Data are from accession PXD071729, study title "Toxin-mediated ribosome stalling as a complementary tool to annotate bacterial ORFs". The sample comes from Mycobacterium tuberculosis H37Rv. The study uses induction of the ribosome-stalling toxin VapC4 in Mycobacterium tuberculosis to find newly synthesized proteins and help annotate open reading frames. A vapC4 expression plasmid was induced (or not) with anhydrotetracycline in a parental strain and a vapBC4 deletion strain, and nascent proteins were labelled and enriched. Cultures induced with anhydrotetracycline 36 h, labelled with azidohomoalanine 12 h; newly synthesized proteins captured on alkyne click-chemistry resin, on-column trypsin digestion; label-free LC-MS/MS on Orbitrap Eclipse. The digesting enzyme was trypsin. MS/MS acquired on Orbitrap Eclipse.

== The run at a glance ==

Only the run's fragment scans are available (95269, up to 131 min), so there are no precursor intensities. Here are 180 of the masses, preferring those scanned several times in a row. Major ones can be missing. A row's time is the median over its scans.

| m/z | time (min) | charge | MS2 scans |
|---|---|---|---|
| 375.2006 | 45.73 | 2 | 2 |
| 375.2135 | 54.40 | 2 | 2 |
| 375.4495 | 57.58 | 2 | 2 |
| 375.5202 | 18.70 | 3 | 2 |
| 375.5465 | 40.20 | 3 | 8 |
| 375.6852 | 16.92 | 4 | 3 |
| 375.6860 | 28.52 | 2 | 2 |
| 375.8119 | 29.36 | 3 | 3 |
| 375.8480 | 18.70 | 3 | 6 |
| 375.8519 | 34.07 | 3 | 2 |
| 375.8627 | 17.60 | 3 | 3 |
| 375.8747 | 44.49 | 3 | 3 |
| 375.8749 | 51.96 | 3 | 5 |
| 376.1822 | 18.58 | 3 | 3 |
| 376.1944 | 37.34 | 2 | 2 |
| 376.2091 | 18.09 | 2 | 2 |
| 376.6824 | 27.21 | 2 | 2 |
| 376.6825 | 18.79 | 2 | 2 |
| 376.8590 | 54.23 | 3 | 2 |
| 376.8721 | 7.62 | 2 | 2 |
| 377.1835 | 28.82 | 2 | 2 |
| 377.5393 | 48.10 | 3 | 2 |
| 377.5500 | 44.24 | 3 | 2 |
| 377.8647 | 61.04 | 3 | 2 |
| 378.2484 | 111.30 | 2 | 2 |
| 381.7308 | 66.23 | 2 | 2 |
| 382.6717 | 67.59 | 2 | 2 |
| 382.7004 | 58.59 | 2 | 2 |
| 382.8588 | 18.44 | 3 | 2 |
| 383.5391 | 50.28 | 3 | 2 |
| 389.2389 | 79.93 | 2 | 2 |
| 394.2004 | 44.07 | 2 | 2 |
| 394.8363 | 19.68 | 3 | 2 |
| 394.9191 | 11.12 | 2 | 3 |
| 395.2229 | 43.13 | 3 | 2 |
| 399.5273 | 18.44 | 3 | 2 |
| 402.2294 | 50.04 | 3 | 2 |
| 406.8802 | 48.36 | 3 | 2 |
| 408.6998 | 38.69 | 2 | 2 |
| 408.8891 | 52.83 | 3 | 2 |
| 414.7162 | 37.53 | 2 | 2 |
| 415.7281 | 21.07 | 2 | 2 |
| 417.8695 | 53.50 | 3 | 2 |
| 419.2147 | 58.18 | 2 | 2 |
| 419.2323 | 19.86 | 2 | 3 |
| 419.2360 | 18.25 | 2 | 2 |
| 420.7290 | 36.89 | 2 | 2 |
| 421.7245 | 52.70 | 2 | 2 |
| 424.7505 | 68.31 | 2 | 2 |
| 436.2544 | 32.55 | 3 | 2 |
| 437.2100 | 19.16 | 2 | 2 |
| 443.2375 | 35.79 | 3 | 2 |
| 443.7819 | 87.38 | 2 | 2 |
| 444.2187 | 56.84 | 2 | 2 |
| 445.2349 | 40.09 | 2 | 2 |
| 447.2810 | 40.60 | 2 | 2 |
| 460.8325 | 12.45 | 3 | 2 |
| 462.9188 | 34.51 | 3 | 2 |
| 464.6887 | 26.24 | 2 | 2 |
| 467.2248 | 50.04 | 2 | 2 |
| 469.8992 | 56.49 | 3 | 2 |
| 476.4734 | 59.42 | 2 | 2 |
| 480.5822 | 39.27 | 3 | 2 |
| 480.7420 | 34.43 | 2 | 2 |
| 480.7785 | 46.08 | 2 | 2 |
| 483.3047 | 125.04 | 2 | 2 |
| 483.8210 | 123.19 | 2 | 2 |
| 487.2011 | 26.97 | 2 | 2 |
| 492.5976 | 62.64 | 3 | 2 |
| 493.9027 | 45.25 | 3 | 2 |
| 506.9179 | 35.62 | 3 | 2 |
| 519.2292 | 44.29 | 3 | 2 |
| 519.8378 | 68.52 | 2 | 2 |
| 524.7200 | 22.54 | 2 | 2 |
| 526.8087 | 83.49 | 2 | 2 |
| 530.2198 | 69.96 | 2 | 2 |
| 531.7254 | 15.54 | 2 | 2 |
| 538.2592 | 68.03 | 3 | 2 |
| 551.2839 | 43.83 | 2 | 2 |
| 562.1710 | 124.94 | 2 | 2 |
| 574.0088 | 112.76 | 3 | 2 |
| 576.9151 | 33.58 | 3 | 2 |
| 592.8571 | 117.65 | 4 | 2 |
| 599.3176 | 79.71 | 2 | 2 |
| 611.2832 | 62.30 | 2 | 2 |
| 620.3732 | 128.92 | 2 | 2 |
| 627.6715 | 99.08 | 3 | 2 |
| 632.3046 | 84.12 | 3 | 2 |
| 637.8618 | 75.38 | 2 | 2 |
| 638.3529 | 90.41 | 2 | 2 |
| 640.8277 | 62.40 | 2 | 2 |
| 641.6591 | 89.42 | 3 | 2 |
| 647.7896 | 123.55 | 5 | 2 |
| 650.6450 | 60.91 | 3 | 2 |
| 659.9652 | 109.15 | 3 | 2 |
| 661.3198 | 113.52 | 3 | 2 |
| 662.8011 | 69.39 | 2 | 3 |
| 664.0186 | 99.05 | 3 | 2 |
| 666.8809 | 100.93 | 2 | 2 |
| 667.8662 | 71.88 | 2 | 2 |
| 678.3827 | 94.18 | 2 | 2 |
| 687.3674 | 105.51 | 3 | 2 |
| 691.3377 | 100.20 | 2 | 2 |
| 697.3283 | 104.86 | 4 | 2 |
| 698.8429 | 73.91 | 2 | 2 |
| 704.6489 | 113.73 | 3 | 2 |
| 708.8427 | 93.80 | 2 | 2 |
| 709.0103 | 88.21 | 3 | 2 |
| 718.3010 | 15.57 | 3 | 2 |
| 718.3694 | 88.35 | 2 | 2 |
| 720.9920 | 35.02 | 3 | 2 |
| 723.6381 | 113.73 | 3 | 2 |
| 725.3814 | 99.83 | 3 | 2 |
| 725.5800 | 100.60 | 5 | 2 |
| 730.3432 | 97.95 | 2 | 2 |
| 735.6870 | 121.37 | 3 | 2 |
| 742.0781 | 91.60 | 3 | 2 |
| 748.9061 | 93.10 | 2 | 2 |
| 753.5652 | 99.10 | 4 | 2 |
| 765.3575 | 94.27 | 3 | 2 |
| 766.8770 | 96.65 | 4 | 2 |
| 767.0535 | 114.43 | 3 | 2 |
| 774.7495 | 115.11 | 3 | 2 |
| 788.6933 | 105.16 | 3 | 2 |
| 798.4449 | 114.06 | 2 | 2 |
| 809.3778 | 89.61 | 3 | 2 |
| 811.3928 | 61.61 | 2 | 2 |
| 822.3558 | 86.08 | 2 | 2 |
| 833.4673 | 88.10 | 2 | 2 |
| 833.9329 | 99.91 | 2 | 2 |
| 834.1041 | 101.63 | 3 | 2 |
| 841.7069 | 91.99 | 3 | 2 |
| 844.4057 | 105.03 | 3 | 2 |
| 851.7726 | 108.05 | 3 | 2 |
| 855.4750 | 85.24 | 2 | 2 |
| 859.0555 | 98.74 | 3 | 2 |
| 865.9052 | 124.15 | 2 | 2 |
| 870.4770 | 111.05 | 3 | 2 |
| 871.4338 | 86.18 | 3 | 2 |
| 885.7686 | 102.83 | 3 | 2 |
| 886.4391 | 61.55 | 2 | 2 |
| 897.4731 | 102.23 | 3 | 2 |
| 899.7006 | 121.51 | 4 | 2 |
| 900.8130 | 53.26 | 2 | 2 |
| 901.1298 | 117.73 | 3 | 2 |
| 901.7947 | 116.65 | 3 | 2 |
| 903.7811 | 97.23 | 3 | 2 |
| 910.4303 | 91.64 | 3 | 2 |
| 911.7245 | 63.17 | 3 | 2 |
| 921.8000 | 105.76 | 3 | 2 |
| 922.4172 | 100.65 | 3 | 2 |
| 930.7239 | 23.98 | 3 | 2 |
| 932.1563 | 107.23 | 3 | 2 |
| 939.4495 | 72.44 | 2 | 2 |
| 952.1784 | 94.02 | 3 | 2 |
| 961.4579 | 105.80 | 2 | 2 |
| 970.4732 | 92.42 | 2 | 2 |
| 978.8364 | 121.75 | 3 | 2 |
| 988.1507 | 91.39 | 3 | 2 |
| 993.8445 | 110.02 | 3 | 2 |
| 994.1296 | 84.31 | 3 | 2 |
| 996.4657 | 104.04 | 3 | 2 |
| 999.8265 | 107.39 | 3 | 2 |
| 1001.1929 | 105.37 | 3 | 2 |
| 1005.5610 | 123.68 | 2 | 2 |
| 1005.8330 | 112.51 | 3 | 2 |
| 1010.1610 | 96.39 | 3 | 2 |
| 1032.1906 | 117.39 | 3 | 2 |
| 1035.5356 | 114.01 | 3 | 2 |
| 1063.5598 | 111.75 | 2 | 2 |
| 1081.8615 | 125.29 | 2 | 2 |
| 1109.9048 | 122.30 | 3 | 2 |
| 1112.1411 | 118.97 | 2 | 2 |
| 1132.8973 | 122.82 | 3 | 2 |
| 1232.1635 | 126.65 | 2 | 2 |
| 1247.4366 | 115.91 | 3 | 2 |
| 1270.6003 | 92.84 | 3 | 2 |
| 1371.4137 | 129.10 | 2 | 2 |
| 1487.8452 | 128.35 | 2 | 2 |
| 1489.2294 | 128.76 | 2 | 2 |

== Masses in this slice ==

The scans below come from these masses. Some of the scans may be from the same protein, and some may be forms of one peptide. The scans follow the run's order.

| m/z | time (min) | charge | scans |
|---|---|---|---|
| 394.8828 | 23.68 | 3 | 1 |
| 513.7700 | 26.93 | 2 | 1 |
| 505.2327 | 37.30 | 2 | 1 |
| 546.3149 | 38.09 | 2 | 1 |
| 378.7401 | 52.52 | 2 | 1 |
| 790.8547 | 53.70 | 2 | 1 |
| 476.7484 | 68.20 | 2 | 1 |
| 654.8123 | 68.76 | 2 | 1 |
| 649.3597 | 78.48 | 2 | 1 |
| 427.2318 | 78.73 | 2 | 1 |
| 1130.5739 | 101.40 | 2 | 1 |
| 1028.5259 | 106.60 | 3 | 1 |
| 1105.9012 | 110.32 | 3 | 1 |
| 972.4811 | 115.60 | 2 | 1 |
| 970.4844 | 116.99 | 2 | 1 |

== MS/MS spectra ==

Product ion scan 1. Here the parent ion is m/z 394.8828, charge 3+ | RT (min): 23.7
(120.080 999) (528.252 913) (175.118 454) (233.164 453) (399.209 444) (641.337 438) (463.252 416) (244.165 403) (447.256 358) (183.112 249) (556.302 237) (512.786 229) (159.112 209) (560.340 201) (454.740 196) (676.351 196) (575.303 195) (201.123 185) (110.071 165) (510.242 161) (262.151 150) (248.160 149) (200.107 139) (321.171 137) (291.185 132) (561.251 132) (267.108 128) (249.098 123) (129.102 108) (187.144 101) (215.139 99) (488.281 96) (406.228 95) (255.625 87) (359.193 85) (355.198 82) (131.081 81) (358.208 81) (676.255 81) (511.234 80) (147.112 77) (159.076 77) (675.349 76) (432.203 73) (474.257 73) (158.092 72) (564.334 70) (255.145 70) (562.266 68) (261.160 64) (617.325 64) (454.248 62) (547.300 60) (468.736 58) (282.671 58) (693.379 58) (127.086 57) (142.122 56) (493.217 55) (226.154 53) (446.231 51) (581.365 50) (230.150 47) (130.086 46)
Sequence: ASVNTEHIRR
Probability correct: 0.99
Peak assignments:
  175.118 y1
  581.365 y4
  291.185 y4^2
  406.228 y6^2
  463.252 y7^2
  512.786 y8^2
  556.302 y9^2
  159.076 b2
  158.092 y1-NH3
  564.334 y4-NH3
  282.671 y4-NH3^2
  693.379 y5-NH3
  454.248 y7-H2O^2
  454.740 y7-NH3^2
  547.300 y9-H2O^2
  131.081 a2
  230.150 a3
  110.071 immonium H

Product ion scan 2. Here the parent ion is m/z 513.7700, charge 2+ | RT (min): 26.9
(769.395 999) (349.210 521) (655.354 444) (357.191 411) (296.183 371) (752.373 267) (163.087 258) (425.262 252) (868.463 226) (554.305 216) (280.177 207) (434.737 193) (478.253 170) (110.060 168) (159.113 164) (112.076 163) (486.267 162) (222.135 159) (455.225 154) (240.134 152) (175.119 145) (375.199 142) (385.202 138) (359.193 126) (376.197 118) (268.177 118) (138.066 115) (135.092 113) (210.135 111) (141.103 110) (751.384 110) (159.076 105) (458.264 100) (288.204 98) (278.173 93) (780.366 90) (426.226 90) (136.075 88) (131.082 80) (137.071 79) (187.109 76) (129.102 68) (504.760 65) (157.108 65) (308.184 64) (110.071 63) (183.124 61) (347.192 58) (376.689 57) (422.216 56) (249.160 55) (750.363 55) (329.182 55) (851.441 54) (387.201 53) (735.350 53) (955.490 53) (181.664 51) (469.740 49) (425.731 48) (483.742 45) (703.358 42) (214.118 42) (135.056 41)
Relative to scan 1, the neutral mass is about 156.10 Da lighter. Recurring here: that scan's b2 and y1. Moved by the same mass, divided by the ion's charge: scan 1's y4 to 425.262 (y3 here), y7^2 to 385.202 (y6^2 here), y8^2 to 434.737 (y7^2 here), y9^2 to 478.253 (y8^2 here).
Sequence: ASVNTEHIR
Probability correct: 0.99
Peak assignments:
  175.119 y1
  288.204 y2
  425.262 y3
  554.305 y4
  655.354 y5
  769.395 y6
  385.202 y6^2
  868.463 y7
  434.737 y7^2
  955.490 y8
  478.253 y8^2
  159.076 b2
  157.108 y1-H2O
  751.384 y6-H2O
  752.373 y6-NH3
  376.197 y6-H2O^2
  376.689 y6-NH3^2
  851.441 y7-NH3
  425.731 y7-H2O^2
  426.226 y7-NH3^2
  469.740 y8-NH3^2
  240.134 b3-H2O
  455.225 b5-H2O
  131.082 a2
  504.760 parent-H2O^2
  159.113 int(SV-CO)
  187.109 int(SV)
  214.118 int(VN)
  110.071 immonium H

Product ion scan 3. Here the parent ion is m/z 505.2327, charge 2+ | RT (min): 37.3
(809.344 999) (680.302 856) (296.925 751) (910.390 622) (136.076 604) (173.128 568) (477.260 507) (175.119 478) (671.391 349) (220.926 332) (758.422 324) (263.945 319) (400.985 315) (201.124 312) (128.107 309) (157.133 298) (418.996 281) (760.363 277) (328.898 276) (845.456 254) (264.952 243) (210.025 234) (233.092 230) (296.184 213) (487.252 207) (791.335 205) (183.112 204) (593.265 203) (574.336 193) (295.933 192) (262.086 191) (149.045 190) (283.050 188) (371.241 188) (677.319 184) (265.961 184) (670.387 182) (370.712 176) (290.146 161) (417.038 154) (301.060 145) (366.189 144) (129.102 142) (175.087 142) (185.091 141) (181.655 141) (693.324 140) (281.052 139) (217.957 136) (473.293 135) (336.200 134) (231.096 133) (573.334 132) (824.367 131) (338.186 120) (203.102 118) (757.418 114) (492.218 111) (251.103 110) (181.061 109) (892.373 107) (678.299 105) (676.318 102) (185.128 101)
Sequence: VTESTW(+15.99)DR
Probability correct: 0.90
Peak assignments:
  175.119 y1
  290.146 y2
  492.218 y3
  593.265 y4
  680.302 y5
  809.344 y6
  910.390 y7
  201.124 b2
  791.335 y6-H2O
  892.373 y7-H2O
  183.112 b2-H2O
  173.128 a2

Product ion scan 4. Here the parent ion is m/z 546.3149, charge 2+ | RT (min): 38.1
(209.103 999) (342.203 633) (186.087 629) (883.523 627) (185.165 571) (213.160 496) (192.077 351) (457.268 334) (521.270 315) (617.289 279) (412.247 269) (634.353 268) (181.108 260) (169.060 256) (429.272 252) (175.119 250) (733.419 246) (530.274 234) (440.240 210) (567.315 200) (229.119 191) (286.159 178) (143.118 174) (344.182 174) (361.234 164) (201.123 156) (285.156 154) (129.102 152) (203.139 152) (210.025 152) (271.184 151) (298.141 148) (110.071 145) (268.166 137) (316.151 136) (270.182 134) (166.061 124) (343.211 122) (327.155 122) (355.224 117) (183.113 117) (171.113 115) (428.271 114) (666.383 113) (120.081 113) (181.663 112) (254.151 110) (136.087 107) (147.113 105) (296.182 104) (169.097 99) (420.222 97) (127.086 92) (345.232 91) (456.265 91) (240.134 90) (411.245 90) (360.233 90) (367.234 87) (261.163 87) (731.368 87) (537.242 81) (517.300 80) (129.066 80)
Sequence: AHPAVVEAVAK
Probability correct: 0.35
Competing matches: anything else, probability 0.65
Peak assignments:
  147.113 y1
  517.300 y5
  883.523 y9
  209.103 b2
  129.102 y1-H2O
  201.123 y2-NH3
  181.108 a2
  110.071 immonium H

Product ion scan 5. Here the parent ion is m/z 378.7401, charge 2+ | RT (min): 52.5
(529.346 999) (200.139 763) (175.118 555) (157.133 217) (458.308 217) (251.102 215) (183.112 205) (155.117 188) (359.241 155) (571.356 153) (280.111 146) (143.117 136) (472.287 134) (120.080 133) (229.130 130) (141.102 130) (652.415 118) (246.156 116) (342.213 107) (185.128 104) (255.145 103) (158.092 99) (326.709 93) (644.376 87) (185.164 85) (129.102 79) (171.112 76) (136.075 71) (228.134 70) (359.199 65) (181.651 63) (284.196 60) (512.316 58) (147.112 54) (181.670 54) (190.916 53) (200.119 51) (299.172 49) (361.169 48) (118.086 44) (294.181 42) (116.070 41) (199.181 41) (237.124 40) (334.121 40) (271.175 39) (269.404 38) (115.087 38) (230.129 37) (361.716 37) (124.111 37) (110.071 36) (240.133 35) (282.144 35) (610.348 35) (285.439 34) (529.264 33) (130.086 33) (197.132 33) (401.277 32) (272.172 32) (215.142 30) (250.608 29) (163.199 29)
Sequence: NIAVLAR
Probability correct: 0.80
Competing matches: anything else, probability 0.20
Peak assignments:
  175.118 y1
  246.156 y2
  359.241 y3
  458.308 y4
  529.346 y5
  228.134 b2
  299.172 b3
  158.092 y1-NH3
  229.130 y2-NH3
  342.213 y3-NH3
  512.316 y5-NH3
  282.144 b3-NH3
  200.139 a2
  271.175 a3
  143.117 int(AV-CO)
  157.133 int(IA-CO)
  171.112 int(AV)
  185.128 int(IA)
  284.196 int(IAV)

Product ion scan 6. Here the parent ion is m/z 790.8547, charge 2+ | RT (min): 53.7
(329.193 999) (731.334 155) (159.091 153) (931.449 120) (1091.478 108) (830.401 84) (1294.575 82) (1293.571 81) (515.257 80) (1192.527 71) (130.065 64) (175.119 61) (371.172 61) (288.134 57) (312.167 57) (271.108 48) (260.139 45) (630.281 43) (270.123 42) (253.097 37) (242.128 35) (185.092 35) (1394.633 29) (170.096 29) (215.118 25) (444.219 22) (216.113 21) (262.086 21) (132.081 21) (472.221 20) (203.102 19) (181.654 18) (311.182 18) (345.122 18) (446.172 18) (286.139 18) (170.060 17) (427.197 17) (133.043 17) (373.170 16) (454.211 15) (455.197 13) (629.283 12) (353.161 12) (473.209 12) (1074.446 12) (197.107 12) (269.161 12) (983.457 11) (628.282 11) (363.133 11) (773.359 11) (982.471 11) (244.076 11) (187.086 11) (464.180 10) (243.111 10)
Sequence: WTTTC(+57.02)TVTDADPGR
Probability correct: 0.99
Peak assignments:
  175.119 y1
  329.193 y3
  444.219 y4
  515.257 y5
  630.281 y6
  731.334 y7
  830.401 y8
  931.449 y9
  1091.478 y10
  1192.527 y11
  1293.571 y12
  1394.633 y13
  288.134 b2
  311.182 y3-H2O
  312.167 y3-NH3
  427.197 y4-NH3
  1074.446 y10-NH3
  270.123 b2-H2O
  371.172 b3-H2O
  472.221 b4-H2O
  260.139 a2
  185.092 int(TT-H2O)
  203.102 int(TT)
  244.076 int(TC(+57.02)-H2O)
  262.086 int(TC(+57.02))
  345.122 int(TTC(+57.02)-H2O)
  363.133 int(TTC(+57.02))
  464.180 int(TTTC(+57.02))
  133.043 immonium C(cam)
  159.091 immonium W
  1294.575 y12+i

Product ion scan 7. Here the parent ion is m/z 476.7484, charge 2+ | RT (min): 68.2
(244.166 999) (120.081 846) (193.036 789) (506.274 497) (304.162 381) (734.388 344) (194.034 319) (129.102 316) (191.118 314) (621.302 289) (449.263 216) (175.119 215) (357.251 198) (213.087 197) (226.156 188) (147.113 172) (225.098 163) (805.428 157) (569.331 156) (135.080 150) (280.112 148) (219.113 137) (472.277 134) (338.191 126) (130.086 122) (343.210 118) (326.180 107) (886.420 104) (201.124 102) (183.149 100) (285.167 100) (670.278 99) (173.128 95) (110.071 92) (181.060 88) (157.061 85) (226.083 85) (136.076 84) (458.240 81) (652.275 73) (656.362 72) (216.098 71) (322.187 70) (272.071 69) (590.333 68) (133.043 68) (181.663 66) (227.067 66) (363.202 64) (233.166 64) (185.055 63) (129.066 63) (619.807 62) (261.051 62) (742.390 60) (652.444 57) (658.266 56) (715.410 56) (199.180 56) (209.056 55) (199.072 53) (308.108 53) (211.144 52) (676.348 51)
Sequence: FALDYPAR
Probability correct: 0.99
Peak assignments:
  175.119 y1
  343.210 y3
  506.274 y4
  621.302 y5
  734.388 y6
  805.428 y7
  219.113 b2
  326.180 y3-NH3
  191.118 a2
  120.081 immonium F
  136.076 immonium Y
Probable co-eluting peptide: NEC(+57.02)FLSHKDDSPDLPK (4+), giving y1 147.113, y2 244.166, y3 357.251, y4 472.277, y5 569.331, y6 656.362, y8 886.420

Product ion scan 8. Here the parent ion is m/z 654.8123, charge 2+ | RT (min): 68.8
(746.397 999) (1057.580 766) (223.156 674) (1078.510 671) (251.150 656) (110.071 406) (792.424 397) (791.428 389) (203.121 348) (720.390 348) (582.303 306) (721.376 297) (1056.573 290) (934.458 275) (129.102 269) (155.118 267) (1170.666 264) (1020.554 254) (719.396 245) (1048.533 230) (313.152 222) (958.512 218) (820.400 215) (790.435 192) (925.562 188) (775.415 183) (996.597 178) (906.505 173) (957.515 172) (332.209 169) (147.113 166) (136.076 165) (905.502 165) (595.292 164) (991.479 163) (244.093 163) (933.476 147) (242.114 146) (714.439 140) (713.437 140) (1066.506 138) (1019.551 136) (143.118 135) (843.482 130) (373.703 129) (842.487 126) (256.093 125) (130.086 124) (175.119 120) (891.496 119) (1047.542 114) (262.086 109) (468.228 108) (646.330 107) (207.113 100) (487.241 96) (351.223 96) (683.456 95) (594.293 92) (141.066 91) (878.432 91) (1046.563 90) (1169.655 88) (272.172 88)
Sequence: VMSGGMPAAAFGGR
Probability correct: 0.90
Peak assignments:
  175.119 y1
  746.397 y8
  373.703 y8^2
  934.458 y10
  991.479 y11
  1078.510 y12
  203.121 a2

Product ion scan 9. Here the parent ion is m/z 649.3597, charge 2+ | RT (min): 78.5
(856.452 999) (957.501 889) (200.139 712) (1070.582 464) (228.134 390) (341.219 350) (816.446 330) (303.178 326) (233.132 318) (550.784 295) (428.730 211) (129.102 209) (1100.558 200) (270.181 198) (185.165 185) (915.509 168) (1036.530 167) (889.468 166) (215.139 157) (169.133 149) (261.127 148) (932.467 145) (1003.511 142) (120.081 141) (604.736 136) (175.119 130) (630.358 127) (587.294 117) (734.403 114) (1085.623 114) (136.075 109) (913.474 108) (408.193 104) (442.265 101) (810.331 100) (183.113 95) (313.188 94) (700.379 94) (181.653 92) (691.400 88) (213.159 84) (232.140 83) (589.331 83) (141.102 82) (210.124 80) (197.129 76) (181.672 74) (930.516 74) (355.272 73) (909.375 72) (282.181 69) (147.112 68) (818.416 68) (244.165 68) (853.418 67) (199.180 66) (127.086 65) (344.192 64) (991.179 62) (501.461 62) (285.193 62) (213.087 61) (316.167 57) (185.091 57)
Sequence: NLITPELVDQR
Probability correct: 0.99
Peak assignments:
  175.119 y1
  303.178 y2
  630.358 y5
  856.452 y7
  428.730 y7^2
  957.501 y8
  1070.582 y9
  228.134 b2
  341.219 b3
  442.265 b4
  210.124 b2-H2O
  200.139 a2
  185.165 int(LV-CO)
  197.129 int(IT-H2O)
  213.159 int(LV)
  215.139 int(IT)

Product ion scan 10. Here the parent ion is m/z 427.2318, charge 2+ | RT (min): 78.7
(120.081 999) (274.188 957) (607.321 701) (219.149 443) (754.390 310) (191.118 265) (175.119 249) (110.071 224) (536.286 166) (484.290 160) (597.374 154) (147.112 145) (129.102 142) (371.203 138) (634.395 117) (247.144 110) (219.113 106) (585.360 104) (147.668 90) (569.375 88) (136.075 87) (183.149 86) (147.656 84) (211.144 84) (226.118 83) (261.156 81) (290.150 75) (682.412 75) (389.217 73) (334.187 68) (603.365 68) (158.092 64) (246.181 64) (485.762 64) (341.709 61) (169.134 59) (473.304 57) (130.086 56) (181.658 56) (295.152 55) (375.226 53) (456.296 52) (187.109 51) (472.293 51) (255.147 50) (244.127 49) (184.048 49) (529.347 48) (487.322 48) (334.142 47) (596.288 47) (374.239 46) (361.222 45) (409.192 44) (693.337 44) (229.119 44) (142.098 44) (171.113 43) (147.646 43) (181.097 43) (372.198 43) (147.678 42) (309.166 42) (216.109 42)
Sequence: VFAFDVR
Probability correct: 0.99
Peak assignments:
  175.119 y1
  274.188 y2
  389.217 y3
  536.286 y4
  607.321 y5
  754.390 y6
  247.144 b2
  158.092 y1-NH3
  371.203 y3-H2O
  219.149 a2
  191.118 int(FA-CO)
  219.113 int(FA)
  334.142 int(AFD)
  120.081 immonium F
Probable co-eluting peptide: VRDLLPPIVEK (3+), giving y1 147.112, y3 375.226, b4 484.290, y5 585.360, b5 597.374, y6 682.412

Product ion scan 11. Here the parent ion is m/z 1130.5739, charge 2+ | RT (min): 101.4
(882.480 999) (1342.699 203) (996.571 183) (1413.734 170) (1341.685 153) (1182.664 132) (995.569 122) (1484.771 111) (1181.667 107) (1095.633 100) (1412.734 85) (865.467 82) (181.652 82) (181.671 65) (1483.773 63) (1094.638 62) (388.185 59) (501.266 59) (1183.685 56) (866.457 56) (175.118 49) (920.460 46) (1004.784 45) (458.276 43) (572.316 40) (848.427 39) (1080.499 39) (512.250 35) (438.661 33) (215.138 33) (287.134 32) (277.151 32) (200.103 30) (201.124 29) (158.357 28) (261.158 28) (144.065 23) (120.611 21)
Sequence: TSAQLFEAAC(+57.02)SVIPGGVNSPVR
Probability correct: 0.99
Peak assignments:
  175.118 y1
  458.276 y4
  572.316 y5
  882.480 y9
  995.569 y10
  1094.638 y11
  1181.667 y12
  1341.685 y13
  1412.734 y14
  1483.773 y15
  388.185 b4
  501.266 b5
  848.427 b8
  865.467 y9-NH3
  200.103 int(AQ)
  287.134 int(SAQ)
  512.250 int(PGGVNS)
  1182.664 y12+i
  1342.699 y13+i
  1484.771 y15+i

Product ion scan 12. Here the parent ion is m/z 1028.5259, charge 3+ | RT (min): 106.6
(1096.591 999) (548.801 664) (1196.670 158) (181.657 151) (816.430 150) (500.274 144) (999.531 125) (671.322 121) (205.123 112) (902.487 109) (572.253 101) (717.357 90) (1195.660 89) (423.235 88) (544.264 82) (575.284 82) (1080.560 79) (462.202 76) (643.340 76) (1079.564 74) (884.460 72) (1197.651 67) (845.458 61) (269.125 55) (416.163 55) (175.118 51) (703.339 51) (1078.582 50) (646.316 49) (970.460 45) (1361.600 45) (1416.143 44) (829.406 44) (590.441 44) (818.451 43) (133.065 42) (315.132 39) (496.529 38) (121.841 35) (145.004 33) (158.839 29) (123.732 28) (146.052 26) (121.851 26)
Sequence: FGEQIAAVITEASPGNM(+15.99)GVVPPGPGFNAALR
Probability correct: 0.90
Peak assignments:
  175.118 y1
  845.458 y8
  423.235 y8^2
  902.487 y9
  999.531 y10
  500.274 y10^2
  1096.591 y11
  548.801 y11^2
  1195.660 y12
  462.202 b4
  575.284 b5
  646.316 b6
  717.357 b7
  816.430 b8
  1079.564 y11-NH3
  269.125 int(PGN)
  315.132 int(GEQ)
  416.163 int(PGNM(+15.99))
  572.253 int(PGNM(+15.99)GV)
  1080.560 y11-NH3+i

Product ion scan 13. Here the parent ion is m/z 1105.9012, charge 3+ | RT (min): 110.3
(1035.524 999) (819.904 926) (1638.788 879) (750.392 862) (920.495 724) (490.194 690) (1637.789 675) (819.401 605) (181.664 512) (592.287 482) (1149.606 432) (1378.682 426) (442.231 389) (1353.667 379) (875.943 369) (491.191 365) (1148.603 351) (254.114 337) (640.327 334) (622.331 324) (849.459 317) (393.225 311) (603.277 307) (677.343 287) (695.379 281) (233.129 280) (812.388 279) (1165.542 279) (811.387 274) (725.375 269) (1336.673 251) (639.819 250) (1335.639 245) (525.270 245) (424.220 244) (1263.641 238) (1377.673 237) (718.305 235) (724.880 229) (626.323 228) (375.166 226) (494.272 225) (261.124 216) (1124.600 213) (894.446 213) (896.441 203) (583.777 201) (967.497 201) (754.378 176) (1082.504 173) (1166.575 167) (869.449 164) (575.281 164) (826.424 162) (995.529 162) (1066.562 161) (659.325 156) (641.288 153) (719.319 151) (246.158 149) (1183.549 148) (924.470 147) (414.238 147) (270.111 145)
Sequence: GLPSSPGVTGAAAADTIVLPYNDIDAVQQTFAR
Probability correct: 0.99
Peak assignments:
  246.158 y2
  393.225 y3
  494.272 y4
  622.331 y5
  750.392 y6
  849.459 y7
  920.495 y8
  1035.524 y9
  1148.603 y10
  1263.641 y11
  1377.673 y12
  1637.789 y14
  819.401 y14^2
  875.943 y15^2
  442.231 b5
  695.379 b8
  924.470 b11
  995.529 b12
  1066.562 b13
  1353.667 b16
  424.220 b5-H2O
  414.238 a5
  233.129 int(PY-CO)
  261.124 int(PY)
  375.166 int(PYN)
  490.194 int(PYND)
  525.270 int(PSSPGV)
  603.277 int(PYNDI)
  718.305 int(PYNDID)
  819.904 y14^2+i
  1149.606 y10+i
  1638.788 y14+i

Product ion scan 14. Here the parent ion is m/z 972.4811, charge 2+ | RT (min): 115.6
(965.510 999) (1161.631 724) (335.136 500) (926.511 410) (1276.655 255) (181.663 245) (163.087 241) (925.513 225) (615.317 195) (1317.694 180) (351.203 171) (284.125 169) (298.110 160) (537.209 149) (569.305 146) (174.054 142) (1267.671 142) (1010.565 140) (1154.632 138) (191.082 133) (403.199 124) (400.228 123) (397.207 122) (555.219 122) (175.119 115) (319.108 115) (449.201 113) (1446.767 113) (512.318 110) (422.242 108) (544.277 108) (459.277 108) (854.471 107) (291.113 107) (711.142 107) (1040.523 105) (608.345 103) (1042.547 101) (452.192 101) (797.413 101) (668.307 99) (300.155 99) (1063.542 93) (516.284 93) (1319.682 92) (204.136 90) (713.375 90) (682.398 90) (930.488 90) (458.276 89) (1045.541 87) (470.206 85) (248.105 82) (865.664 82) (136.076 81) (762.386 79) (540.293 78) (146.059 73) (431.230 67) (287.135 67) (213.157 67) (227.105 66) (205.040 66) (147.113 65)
Sequence: SGW(+3.99)YGIDPVPADLFAFGK
Probability correct: 0.85
Competing matches: anything else, probability 0.15
Peak assignments:
  147.113 y1
  204.136 y2
  351.203 y3
  422.242 y4
  569.305 y5
  682.398 y6
  797.413 y7
  965.510 y9
  1161.631 y11
  1276.655 y12
  1446.767 y14
  335.136 b3
  555.219 b5
  668.307 b6
  537.209 b5-H2O
  284.125 int(PAD)
  300.155 int(ADL)
  397.207 int(PADL)
  449.201 int(YGID)
  544.277 int(PADLF)
  615.317 int(PADLFA)
  136.076 immonium Y

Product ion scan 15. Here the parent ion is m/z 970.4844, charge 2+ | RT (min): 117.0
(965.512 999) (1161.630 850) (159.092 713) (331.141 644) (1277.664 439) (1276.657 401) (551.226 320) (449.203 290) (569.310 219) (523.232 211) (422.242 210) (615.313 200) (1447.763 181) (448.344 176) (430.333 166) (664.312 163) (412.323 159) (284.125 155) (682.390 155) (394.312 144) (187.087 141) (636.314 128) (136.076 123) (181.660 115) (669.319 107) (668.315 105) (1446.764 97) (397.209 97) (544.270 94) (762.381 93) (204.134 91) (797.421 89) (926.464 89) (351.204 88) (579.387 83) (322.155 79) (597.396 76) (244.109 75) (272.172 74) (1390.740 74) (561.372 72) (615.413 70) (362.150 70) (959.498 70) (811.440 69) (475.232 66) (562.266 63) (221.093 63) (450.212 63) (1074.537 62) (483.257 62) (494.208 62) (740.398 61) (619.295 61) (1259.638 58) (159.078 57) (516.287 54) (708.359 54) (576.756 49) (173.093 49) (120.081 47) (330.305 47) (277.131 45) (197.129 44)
Compared with scan 14, the neutral mass is about 3.99 Da lighter. Shared peaks include that scan's y4, y5, y6, y7, y9, y11, y12 and y14. Shifted by that mass: scan 14's b3 to 331.141, b5 to 551.226, b6 to 664.312.
Sequence: SGWYGIDPVPADLFAFGK
Probability correct: 0.99
Peak assignments:
  204.134 y2
  351.204 y3
  422.242 y4
  569.310 y5
  682.390 y6
  797.421 y7
  965.512 y9
  483.257 y9^2
  1161.630 y11
  1276.657 y12
  1446.764 y14
  331.141 b3
  494.208 b4
  551.226 b5
  664.312 b6
  1259.638 y12-NH3
  523.232 a5
  636.314 a6
  197.129 int(PV)
  221.093 int(YG)
  244.109 int(GW)
  284.125 int(PAD)
  397.209 int(PADL)
  449.203 int(YGID)
  615.313 int(PADLFA)
  120.081 immonium F
  136.076 immonium Y
  159.092 immonium W
  1277.664 y12+i

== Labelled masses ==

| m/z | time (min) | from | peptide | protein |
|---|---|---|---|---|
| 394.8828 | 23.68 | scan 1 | ASVNTEHIRR | Conserved protein (I6Y1P2) |
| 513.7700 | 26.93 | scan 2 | ASVNTEHIR | Conserved protein (I6Y1P2) |
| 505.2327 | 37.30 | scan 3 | VTESTW(+15.99)DR | Conserved protein (I6Y1P2) |
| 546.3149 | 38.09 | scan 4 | AHPAVVEAVAK (only a guess) | hemL, if the peptide is right |
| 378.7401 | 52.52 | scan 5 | NIAVLAR (uncertain) | hsaD, if the peptide is right |
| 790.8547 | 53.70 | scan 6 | WTTTC(+57.02)TVTDADPGR | Conserved protein (I6Y1P2) |
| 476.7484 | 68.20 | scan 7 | FALDYPAR | hsaD |
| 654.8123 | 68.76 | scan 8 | VMSGGMPAAAFGGR | hemL |
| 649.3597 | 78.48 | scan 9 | NLITPELVDQR | hsaD |
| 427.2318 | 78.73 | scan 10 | VFAFDVR | Conserved protein (I6Y1P2) |
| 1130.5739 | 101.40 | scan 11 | TSAQLFEAAC(+57.02)SVIPGGVNSPVR | hemL |
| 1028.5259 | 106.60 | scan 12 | FGEQIAAVITEASPGNM(+15.99)GVVPPGPGFNAALR | hemL |
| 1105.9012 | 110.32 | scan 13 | GLPSSPGVTGAAAADTIVLPYNDIDAVQQTFAR | hemL |
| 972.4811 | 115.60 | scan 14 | SGW(+3.99)YGIDPVPADLFAFGK | hemL |
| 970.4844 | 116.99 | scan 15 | SGWYGIDPVPADLFAFGK | hemL |

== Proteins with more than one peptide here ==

- Scans 1, 2, 3, 6 and 10: 5 peptides of Conserved protein (Rv2778c, I6Y1P2). These scans cover residues 67-87, 109-116 and 135-144 of its 156 residues.
- Scans 7 and 9: 2 peptides of 4,5:9,10-diseco-3-hydroxy-5,9,17-trioxoandrosta-1(10),2-diene-4-oate hydrolase (hsaD, P9WNH5). These scans cover residues 123-130 and 182-192 of its 291 residues. Scan 5 may belong here too.
- Scans 8, 11, 12, 13, 14 and 15: 5 peptides of Glutamate-1-semialdehyde 2,1-aminomutase (hemL, P9WMN9). These scans cover residues 17-38, 193-256 and 280-311 of its 462 residues. Scan 4 may belong here too.